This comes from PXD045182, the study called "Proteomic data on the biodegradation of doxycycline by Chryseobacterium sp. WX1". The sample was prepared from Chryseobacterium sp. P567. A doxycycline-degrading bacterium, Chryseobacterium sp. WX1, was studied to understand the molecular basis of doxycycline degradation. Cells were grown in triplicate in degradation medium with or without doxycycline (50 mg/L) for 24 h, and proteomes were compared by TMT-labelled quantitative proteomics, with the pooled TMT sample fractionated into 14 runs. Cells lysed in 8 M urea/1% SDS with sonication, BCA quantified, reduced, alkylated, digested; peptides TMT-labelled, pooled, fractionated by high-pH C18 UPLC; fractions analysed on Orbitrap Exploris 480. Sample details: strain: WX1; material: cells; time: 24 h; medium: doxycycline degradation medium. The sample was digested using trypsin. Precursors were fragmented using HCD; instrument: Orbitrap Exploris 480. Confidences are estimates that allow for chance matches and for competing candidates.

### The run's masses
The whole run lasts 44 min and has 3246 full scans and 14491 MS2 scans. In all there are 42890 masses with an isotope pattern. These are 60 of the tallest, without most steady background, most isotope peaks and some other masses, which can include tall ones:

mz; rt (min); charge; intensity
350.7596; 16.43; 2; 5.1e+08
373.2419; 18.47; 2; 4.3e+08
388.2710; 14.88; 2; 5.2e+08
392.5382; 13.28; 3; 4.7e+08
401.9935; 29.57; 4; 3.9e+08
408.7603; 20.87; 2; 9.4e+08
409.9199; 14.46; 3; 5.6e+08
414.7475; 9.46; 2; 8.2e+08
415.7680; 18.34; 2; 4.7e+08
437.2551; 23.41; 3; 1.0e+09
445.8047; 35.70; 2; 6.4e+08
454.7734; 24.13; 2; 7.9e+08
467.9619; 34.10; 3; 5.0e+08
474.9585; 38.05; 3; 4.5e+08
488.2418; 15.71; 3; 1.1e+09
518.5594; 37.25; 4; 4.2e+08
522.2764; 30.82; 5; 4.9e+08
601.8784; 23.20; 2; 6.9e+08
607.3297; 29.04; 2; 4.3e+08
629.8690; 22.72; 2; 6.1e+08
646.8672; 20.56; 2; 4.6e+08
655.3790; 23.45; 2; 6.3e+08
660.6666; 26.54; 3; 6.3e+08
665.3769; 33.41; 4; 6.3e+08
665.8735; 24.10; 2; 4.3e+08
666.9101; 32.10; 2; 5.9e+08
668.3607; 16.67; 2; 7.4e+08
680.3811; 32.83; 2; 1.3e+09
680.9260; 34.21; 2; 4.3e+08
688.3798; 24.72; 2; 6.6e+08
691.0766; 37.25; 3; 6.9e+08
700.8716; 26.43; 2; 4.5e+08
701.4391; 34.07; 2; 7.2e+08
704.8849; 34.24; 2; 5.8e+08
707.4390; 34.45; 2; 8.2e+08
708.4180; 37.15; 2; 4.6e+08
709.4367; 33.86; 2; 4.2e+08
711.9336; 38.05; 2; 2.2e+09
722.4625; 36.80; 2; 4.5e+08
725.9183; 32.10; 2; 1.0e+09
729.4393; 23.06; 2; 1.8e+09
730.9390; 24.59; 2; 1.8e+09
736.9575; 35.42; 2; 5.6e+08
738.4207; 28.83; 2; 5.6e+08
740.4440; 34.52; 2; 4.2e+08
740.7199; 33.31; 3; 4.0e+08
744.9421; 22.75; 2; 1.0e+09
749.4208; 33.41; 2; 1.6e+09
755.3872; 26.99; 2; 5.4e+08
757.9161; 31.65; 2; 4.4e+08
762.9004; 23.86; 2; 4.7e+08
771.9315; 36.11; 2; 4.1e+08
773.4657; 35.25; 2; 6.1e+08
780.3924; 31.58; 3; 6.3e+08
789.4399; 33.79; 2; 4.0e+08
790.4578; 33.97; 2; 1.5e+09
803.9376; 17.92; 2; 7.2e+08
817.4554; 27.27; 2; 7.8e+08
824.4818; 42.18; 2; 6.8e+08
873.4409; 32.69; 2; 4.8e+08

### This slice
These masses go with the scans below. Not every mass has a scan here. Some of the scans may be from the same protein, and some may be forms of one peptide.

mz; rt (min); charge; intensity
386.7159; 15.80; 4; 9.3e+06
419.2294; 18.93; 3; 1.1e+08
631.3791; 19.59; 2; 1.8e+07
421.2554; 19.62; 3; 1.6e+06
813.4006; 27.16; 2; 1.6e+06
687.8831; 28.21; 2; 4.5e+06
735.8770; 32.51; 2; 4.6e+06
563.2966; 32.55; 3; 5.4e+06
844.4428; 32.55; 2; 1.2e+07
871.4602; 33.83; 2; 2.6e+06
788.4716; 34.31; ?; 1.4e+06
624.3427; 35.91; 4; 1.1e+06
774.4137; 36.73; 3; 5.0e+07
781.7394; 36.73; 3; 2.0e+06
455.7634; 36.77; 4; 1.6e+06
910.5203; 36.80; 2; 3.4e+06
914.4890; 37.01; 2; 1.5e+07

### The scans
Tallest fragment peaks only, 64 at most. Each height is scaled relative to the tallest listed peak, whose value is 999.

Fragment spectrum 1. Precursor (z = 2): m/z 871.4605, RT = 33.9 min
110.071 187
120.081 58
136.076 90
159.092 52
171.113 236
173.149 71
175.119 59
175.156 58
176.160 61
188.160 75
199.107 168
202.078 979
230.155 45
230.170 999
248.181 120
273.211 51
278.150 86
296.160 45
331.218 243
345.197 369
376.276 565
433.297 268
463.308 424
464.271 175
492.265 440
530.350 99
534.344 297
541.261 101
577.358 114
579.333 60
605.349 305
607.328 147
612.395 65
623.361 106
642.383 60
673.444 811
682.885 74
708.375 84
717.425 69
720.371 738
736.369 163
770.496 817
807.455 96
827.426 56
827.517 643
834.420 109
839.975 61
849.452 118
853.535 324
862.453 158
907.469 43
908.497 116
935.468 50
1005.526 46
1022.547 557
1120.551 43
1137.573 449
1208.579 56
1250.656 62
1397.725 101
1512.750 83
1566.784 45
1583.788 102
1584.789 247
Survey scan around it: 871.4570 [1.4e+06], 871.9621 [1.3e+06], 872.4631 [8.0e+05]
Marked peaks: 376.276 (y1) | 433.297 (y2) | 534.344 (y3) | 807.455 (y5) | 908.497 (y6) | 1022.547 (y7) | 1137.573 (y8) | 1250.656 (y9) | 1397.725 (y10) | 345.197 (b1) | 492.265 (b2) | 605.349 (b3) | 720.371 (b4) | 834.420 (b5) | 935.468 (b6) | 1208.579 (b8) | 1005.526 (y7-NH3) | 1120.551 (y8-NH3) | 464.271 (a2) | 577.358 (a3) | 907.469 (a6) | 862.453 (precursor-H2O++) | 120.081 (imm F) | 159.092 (imm W) | 230.170 (tag ion)
Leading candidate: [TMT6plex]-DFIN[Deamidated]NTSWTGK[TMT6plex]
Match confidence: 0.99
Also possible: -

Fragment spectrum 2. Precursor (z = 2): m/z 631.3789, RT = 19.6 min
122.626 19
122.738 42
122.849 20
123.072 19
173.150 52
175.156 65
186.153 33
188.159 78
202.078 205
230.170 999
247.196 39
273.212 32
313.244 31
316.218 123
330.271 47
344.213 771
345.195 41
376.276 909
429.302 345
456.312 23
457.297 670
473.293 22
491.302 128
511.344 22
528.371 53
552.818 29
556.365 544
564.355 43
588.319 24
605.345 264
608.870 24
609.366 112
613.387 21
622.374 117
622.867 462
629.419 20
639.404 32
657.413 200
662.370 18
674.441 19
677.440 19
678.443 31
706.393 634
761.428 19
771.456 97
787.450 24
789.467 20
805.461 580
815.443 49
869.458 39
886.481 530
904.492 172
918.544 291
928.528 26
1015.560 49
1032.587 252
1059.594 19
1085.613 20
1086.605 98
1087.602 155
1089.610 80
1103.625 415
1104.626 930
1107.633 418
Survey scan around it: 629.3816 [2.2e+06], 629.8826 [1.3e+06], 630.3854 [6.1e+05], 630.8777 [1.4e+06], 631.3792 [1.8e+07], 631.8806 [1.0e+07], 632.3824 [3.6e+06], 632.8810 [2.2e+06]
Marked peaks: 376.276 (y1) | 491.302 (y2) | 605.345 (y3) | 706.393 (y4) | 805.461 (y5) | 918.544 (y6) | 344.213 (b1) | 457.297 (b2) | 556.365 (b3) | 657.413 (b4) | 771.456 (b5) | 886.481 (b6) | 473.293 (y2-H2O) | 588.319 (y3-NH3) | 787.450 (y5-H2O) | 639.404 (b4-H2O) | 869.458 (b6-NH3) | 316.218 (a1) | 429.302 (a2) | 528.371 (a3) | 629.419 (a4) | 622.374 (precursor-H2O++) | 622.867 (precursor-NH3++) | 230.170 (tag ion)
Leading candidate: [TMT6plex]-NIVTNDK[TMT6plex]
Match confidence: 0.99
Also possible: -

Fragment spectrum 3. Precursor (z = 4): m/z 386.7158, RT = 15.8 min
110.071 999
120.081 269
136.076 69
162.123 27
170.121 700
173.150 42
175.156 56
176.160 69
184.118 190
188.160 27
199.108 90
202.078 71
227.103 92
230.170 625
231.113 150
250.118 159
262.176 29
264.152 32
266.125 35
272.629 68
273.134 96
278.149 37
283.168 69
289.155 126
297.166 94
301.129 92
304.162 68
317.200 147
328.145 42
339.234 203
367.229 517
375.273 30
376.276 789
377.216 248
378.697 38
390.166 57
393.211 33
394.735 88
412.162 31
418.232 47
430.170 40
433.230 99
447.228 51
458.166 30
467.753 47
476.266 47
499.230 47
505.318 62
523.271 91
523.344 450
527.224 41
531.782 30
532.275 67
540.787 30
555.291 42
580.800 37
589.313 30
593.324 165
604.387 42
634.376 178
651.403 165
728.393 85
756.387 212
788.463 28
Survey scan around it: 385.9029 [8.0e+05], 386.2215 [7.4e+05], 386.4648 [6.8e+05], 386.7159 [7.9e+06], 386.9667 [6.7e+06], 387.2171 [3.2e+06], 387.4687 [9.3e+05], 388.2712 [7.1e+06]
Marked peaks: 376.276 (y1) | 523.344 (y2) | 262.176 (y2++) | 651.403 (y3) | 788.463 (y4) | 394.735 (y4++) | 476.266 (y5++) | 540.787 (y6++) | 589.313 (y7++) | 393.211 (y7+++) | 367.229 (b1) | 184.118 (b1++) | 593.324 (b3) | 297.166 (b3++) | 756.387 (b4) | 378.697 (b4++) | 447.228 (b5++) | 634.376 (y3-NH3) | 467.753 (y5-NH3++) | 531.782 (y6-H2O++) | 532.275 (y6-NH3++) | 580.800 (y7-NH3++) | 339.234 (a1) | 728.393 (a4) | 199.108 (internal-PE-CO) | 227.103 (internal-PE) | 266.125 (internal-HQ) | 273.134 (internal-YH-CO) | 301.129 (internal-YH) | 390.166 (internal-PEY) | 412.162 (internal-EYH-H2O) | 430.170 (internal-EYH) | 527.224 (internal-PEYH) | 110.071 (imm H) | 120.081 (imm F) | 136.076 (imm Y) | 230.170 (tag ion)
Leading candidate: [TMT6plex]-HPEYHQFK[TMT6plex]
Match confidence: 0.99
Also possible: -

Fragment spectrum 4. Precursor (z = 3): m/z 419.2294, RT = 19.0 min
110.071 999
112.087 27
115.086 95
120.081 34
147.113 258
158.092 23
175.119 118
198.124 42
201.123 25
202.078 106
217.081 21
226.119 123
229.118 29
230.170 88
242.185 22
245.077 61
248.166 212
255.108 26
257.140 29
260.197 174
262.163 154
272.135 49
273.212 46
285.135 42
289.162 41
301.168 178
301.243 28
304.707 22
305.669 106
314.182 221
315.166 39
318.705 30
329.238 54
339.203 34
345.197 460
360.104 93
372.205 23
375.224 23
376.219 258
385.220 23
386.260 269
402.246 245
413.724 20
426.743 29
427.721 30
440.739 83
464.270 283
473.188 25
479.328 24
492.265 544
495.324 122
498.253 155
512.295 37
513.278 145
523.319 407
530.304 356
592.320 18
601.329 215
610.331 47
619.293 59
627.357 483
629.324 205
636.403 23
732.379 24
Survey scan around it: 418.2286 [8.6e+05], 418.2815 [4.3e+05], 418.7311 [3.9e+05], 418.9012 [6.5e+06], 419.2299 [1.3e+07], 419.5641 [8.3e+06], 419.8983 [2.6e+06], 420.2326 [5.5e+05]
Marked peaks: 175.119 (y1) | 289.162 (y2) | 402.246 (y3) | 530.304 (y4) | 627.357 (y5) | 314.182 (y5++) | 345.197 (b1) | 492.265 (b2) | 629.324 (b3) | 315.166 (b3++) | 427.721 (b5++) | 158.092 (y1-NH3) | 272.135 (y2-NH3) | 385.220 (y3-NH3) | 512.295 (y4-H2O) | 513.278 (y4-NH3) | 257.140 (y4-NH3++) | 610.331 (y5-NH3) | 305.669 (y5-NH3++) | 464.270 (a2) | 601.329 (a3) | 198.124 (internal-PQ-CO) | 226.119 (internal-PQ) | 285.135 (internal-FH) | 339.203 (internal-PQL) | 110.071 (imm H) | 112.087 (imm R-NH3) | 120.081 (imm F) | 230.170 (tag ion)
Leading candidate: [TMT6plex]-DFHPQLNR
Match confidence: 0.99
Also possible: -

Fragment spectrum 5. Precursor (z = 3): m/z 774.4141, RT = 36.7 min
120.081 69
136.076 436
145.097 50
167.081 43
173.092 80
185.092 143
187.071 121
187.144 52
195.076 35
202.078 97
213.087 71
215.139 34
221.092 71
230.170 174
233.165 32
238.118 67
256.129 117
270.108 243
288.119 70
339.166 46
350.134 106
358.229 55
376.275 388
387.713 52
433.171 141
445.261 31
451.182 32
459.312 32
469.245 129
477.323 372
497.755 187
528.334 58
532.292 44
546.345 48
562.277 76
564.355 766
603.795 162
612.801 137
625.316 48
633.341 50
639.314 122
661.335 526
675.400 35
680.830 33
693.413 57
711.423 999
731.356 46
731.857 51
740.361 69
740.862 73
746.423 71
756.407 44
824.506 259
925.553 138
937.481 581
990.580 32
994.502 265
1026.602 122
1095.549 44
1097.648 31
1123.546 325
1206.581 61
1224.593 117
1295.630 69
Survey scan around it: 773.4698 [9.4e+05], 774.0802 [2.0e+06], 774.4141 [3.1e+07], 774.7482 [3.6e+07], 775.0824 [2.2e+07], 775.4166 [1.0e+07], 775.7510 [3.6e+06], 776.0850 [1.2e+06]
Marked peaks: 376.275 (y1) | 477.323 (y2) | 564.355 (y3) | 711.423 (y4) | 824.506 (y5) | 925.553 (y6) | 1026.602 (y7) | 1097.648 (y8) | 358.229 (b1) | 445.261 (b2) | 532.292 (b3) | 661.335 (b4) | 937.481 (b6) | 994.502 (b7) | 1123.546 (b8) | 1224.593 (b9) | 1295.630 (b10) | 459.312 (y2-H2O) | 546.345 (y3-H2O) | 693.413 (y4-H2O) | 756.407 (b5-H2O) | 1206.581 (b9-H2O) | 633.341 (a4) | 1095.549 (a8) | 145.097 (internal-TA-CO) | 173.092 (internal-TA) | 187.071 (internal-GE) | 187.144 (internal-TL-CO) | 215.139 (internal-TL) | 221.092 (internal-YG) | 270.108 (internal-GET-H2O) | 288.119 (internal-GET) | 350.134 (internal-YGE) | 451.182 (internal-YGET) | 120.081 (imm F) | 136.076 (imm Y) | 230.170 (tag ion)
Leading candidate: [TMT6plex]-QSSEIYGETATTLFSTK[TMT6plex]
Match confidence: 0.99
Also possible: -

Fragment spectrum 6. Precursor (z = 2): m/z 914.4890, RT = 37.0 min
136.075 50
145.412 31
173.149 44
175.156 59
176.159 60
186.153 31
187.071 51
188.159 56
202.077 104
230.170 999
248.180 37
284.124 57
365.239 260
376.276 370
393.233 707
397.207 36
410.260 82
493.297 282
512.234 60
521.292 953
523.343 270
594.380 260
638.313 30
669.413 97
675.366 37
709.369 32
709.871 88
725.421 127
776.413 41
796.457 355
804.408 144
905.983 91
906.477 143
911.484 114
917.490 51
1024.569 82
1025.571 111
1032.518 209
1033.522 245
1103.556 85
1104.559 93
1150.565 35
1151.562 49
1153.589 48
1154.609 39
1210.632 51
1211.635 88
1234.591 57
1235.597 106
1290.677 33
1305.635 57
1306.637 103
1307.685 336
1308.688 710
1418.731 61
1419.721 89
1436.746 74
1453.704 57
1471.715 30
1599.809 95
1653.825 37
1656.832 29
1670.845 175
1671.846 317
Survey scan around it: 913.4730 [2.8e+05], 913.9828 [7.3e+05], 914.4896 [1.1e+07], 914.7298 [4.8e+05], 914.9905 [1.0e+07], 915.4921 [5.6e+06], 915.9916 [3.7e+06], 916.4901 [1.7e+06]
Marked peaks: 376.276 (y1) | 523.343 (y2) | 594.380 (y3) | 725.421 (y4) | 796.457 (y5) | 911.484 (y6) | 1024.569 (y7) | 1210.632 (y9) | 1307.685 (y10) | 393.233 (b1) | 521.292 (b2) | 675.366 (b4) | 804.408 (b5) | 917.490 (b6) | 1032.518 (b7) | 1103.556 (b8) | 1234.591 (b9) | 1305.635 (b10) | 709.369 (y11-H2O++) | 365.239 (a1) | 493.297 (a2) | 776.413 (a5) | 905.983 (precursor-NH3++) | 187.071 (internal-GE) | 284.124 (internal-PGE) | 397.207 (internal-PGEL) | 512.234 (internal-PGELD) | 136.075 (imm Y) | 230.170 (tag ion) | 906.477 (precursor-NH3++ 13C) | 1033.522 (b7 13C) | 1104.559 (b8 13C)
Leading candidate: [TMT6plex]-YQPGELDAMAFK[TMT6plex]
Match confidence: 0.99
Also possible: -

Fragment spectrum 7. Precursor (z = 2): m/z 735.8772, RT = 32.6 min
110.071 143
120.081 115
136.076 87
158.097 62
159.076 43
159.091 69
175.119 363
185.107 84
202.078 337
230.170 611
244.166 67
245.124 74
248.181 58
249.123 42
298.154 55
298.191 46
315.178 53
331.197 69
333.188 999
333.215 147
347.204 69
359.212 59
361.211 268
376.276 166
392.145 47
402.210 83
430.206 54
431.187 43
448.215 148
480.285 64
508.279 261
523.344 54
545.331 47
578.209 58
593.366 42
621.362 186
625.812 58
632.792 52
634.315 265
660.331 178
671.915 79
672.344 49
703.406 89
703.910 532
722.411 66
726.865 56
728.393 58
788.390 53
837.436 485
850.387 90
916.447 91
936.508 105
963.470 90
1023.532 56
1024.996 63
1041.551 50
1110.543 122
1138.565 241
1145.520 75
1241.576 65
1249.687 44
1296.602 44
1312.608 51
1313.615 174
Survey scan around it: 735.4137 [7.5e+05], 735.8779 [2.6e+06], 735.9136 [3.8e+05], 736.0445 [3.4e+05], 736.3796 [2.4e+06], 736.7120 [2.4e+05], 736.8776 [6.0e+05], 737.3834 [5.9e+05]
Marked peaks: 175.119 (y1) | 333.188 (y3) | 448.215 (y4) | 634.315 (y6) | 850.387 (y8) | 963.470 (y9) | 1110.543 (y10) | 361.211 (b1) | 508.279 (b2) | 621.362 (b3) | 722.411 (b4) | 837.436 (b5) | 936.508 (b6) | 1023.532 (b7) | 1138.565 (b8) | 245.124 (y2-NH3) | 315.178 (y3-H2O) | 430.206 (y4-H2O) | 431.187 (y4-NH3) | 333.215 (a1) | 480.285 (a2) | 593.366 (a3) | 726.865 (precursor-H2O++) | 159.076 (internal-AS) | 120.081 (imm F) | 230.170 (tag ion)
Leading candidate: [TMT6plex]-MFITDVSN[Deamidated]ASR
Match confidence: 0.99
Also possible: -

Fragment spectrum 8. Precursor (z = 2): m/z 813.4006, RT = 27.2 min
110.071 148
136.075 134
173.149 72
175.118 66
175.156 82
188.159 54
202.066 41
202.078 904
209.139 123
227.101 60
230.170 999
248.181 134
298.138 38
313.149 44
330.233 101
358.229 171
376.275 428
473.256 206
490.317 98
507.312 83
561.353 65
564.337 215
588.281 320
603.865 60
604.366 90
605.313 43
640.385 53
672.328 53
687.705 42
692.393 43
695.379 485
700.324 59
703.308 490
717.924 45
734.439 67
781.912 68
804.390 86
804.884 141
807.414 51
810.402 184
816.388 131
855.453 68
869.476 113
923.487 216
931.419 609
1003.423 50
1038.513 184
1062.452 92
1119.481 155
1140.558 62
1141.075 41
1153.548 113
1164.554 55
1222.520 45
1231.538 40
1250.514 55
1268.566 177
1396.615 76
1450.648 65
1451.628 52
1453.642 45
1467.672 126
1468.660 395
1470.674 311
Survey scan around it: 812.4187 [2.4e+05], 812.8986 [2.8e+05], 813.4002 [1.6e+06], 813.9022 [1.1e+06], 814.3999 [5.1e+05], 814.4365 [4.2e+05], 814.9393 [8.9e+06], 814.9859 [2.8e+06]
Marked peaks: 376.275 (y1) | 507.312 (y2) | 564.337 (y3) | 695.379 (y4) | 810.402 (y5) | 923.487 (y6) | 1038.513 (y7) | 1153.548 (y8) | 1268.566 (y9) | 358.229 (b1) | 473.256 (b2) | 588.281 (b3) | 703.308 (b4) | 816.388 (b5) | 931.419 (b6) | 1062.452 (b7) | 1119.481 (b8) | 1250.514 (b9) | 330.233 (a1) | 1222.520 (a9) | 804.390 (precursor-H2O++) | 804.884 (precursor-NH3++) | 230.170 (tag ion)
Leading candidate: [TMT6plex]-QDDDIDMGMK[TMT6plex]
Match confidence: 0.99
Also possible: -

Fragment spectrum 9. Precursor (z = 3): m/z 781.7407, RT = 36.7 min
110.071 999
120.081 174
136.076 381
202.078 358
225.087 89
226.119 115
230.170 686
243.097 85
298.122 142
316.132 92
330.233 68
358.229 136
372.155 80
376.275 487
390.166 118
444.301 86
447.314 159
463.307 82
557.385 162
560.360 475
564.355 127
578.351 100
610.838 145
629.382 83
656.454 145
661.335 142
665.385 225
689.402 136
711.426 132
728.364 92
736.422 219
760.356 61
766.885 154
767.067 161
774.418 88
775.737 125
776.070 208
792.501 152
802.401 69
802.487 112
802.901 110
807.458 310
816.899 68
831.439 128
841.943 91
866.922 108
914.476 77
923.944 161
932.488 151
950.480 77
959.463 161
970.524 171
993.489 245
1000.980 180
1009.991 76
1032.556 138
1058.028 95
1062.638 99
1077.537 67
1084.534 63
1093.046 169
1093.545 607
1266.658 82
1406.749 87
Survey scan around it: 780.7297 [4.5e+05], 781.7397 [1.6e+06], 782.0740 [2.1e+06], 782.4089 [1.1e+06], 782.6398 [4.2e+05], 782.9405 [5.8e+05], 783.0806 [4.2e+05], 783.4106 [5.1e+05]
Marked peaks: 376.275 (y1) | 564.355 (y3) | 711.426 (y4) | 841.943 (y13++) | 993.489 (y16++) | 358.229 (b1) | 661.335 (b4) | 774.418 (b5) | 330.233 (a1) | 775.737 (precursor-H2O+++) | 776.070 (precursor-NH3+++) | 120.081 (imm F) | 136.076 (imm Y) | 230.170 (tag ion)
Leading candidate: [TMT6plex]-QSSEIYGETATTLFSTK[TMT6plex] + a sodium ion in place of a proton (+21.982 Da) (site open)
Match confidence: 0.40
Also possible: -

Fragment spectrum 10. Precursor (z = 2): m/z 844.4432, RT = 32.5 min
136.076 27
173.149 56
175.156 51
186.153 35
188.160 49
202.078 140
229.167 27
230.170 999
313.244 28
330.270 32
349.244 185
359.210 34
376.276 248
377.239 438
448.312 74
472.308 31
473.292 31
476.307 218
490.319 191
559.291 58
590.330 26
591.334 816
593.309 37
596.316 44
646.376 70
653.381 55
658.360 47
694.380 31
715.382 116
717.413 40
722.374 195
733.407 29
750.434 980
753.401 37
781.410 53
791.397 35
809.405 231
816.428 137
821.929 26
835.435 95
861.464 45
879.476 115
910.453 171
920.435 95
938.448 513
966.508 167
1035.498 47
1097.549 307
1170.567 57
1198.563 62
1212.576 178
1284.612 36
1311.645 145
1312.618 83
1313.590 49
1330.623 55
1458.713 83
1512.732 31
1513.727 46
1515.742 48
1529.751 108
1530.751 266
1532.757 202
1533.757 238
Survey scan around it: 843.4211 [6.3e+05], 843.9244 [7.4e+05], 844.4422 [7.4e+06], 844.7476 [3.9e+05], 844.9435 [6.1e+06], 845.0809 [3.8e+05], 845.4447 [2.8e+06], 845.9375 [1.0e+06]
Marked peaks: 376.276 (y1) | 490.319 (y2) | 653.381 (y3) | 750.434 (y4) | 879.476 (y5) | 966.508 (y6) | 1097.549 (y7) | 1212.576 (y8) | 1311.645 (y9) | 377.239 (b1) | 476.307 (b2) | 591.334 (b3) | 722.374 (b4) | 809.405 (b5) | 938.448 (b6) | 1035.498 (b7) | 1198.563 (b8) | 1312.618 (b9) | 472.308 (y2-H2O) | 473.292 (y2-NH3) | 733.407 (y4-NH3) | 861.464 (y5-H2O) | 791.397 (b5-H2O) | 920.435 (b6-H2O) | 349.244 (a1) | 448.312 (a2) | 694.380 (a4) | 781.410 (a5) | 910.453 (a6) | 1170.567 (a8) | 1284.612 (a9) | 835.435 (precursor-H2O++) | 136.076 (imm Y) | 230.170 (tag ion)
Leading candidate: [TMT6plex]-FVDMSEPYNK[TMT6plex]
Match confidence: 0.99
Also possible: -

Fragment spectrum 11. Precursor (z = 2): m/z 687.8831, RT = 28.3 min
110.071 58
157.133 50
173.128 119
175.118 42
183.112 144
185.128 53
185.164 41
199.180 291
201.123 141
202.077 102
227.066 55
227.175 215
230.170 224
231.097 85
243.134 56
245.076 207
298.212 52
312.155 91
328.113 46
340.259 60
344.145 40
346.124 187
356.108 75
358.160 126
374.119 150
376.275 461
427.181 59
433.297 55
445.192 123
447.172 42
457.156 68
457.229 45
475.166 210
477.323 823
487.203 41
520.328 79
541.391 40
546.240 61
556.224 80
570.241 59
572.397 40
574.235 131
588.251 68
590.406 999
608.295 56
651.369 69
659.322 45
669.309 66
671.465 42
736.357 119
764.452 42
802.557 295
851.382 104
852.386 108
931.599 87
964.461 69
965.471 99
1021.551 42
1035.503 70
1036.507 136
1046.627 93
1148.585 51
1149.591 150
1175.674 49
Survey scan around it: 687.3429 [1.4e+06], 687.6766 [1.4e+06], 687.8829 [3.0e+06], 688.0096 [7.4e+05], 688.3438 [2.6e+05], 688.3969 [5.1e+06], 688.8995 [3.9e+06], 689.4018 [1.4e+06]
Marked peaks: 175.118 (y1) | 608.295 (y6) | 736.357 (y7) | 851.382 (y8) | 964.461 (y9) | 1035.503 (y10) | 1148.585 (y11) | 227.175 (b2) | 340.259 (b3) | 199.180 (a2) | 852.386 (y8 13C)
Leading candidate: LILALDQGTTSSR
Match confidence: 0.90
Also possible: -

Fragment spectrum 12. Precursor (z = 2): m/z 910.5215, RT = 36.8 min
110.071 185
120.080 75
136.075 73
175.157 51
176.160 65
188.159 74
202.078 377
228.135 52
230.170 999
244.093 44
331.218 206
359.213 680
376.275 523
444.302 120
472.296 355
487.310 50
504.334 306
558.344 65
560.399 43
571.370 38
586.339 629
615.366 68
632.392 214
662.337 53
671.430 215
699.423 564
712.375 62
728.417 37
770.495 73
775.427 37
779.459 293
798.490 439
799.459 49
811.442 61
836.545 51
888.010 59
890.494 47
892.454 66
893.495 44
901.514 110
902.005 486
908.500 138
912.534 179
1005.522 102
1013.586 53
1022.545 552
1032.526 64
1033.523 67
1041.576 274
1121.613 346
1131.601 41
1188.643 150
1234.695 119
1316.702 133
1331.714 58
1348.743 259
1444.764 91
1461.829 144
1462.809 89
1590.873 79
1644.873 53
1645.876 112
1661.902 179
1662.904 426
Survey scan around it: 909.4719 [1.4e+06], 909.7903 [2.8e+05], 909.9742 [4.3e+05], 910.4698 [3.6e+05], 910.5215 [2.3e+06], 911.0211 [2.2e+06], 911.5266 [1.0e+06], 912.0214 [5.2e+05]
Marked peaks: 376.275 (y1) | 504.334 (y2) | 632.392 (y3) | 779.459 (y4) | 908.500 (y5) | 1022.545 (y6) | 1121.613 (y7) | 1234.695 (y8) | 1348.743 (y9) | 1461.829 (y10) | 359.213 (b1) | 472.296 (b2) | 586.339 (b3) | 699.423 (b4) | 798.490 (b5) | 912.534 (b6) | 1041.576 (b7) | 1188.643 (b8) | 1316.702 (b9) | 1444.764 (b10) | 487.310 (y2-NH3) | 615.366 (y3-NH3) | 890.494 (y5-H2O) | 1005.522 (y6-NH3) | 1331.714 (y9-NH3) | 331.218 (a1) | 444.302 (a2) | 558.344 (a3) | 671.430 (a4) | 770.495 (a5) | 1013.586 (a7) | 901.514 (precursor-H2O++) | 902.005 (precursor-NH3++) | 228.135 (internal-IN) | 244.093 (internal-NE) | 120.080 (imm F) | 230.170 (tag ion)
Leading candidate: [TMT6plex]-EINLVNEFQQK[TMT6plex]
Match confidence: 0.99
Also possible: -

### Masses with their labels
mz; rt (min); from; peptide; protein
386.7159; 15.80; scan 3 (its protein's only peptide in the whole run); [TMT6plex]-HPEYHQFK[TMT6plex]; Carboxypeptidase-like regulatory domain-containing protein (A0A411DQE6) (rests on one peptide)
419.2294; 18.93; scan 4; [TMT6plex]-DFHPQLNR; glpK
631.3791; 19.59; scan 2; [TMT6plex]-NIVTNDK[TMT6plex]; beta-N-acetylhexosaminidase (A0A411DSG0)
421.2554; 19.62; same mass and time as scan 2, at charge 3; [TMT6plex]-NIVTNDK[TMT6plex]; beta-N-acetylhexosaminidase (A0A411DSG0)
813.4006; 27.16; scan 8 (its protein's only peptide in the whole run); [TMT6plex]-QDDDIDMGMK[TMT6plex]; DUF1800 domain-containing protein (A0A411DQI0) (rests on one peptide)
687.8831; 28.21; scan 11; LILALDQGTTSSR; glpK
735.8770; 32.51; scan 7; [TMT6plex]-MFITDVSN[Deamidated]ASR; glpK
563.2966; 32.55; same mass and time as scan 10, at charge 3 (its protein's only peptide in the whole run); [TMT6plex]-FVDMSEPYNK[TMT6plex]; Purine nucleoside phosphorylase (A0A3G5YZM3) (rests on one peptide)
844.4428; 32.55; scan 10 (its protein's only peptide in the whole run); [TMT6plex]-FVDMSEPYNK[TMT6plex]; Purine nucleoside phosphorylase (A0A3G5YZM3) (rests on one peptide)
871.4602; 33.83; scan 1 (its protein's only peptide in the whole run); [TMT6plex]-DFIN[Deamidated]NTSWTGK[TMT6plex]; DUF4835 family protein (A0A1Z3W5T3) (rests on one peptide)
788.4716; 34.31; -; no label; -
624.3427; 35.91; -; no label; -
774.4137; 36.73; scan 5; [TMT6plex]-QSSEIYGETATTLFSTK[TMT6plex]; glpK
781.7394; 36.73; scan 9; [TMT6plex]-QSSEIYGETATTLFSTK[TMT6plex] and a sodium ion in place of a proton (+21.982 Da), position not fixed by the fragments (only a guess); glpK, if the peptide is right
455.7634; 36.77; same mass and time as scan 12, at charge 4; [TMT6plex]-EINLVNEFQQK[TMT6plex]; beta-N-acetylhexosaminidase (A0A411DSG0)
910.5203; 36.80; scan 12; [TMT6plex]-EINLVNEFQQK[TMT6plex]; beta-N-acetylhexosaminidase (A0A411DSG0)
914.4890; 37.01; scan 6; [TMT6plex]-YQPGELDAMAFK[TMT6plex]; beta-N-acetylhexosaminidase (A0A411DSG0)

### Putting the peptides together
- Scans 2, 6 and 12: 3 peptides of beta-N-acetylhexosaminidase (EU348_19835, A0A411DSG0, Chryseobacterium indologenes). These scans cover residues 75-81, 95-105 and 311-322 of its 567 residues.
- Scans 4, 5, 7 and 11: 4 peptides of Glycerol kinase (glpK, A0A411DNH5, Chryseobacterium indologenes). These scans cover residues 5-17, 178-188, 219-235 and 468-475 of its 498 residues. Scan 9 may belong here too.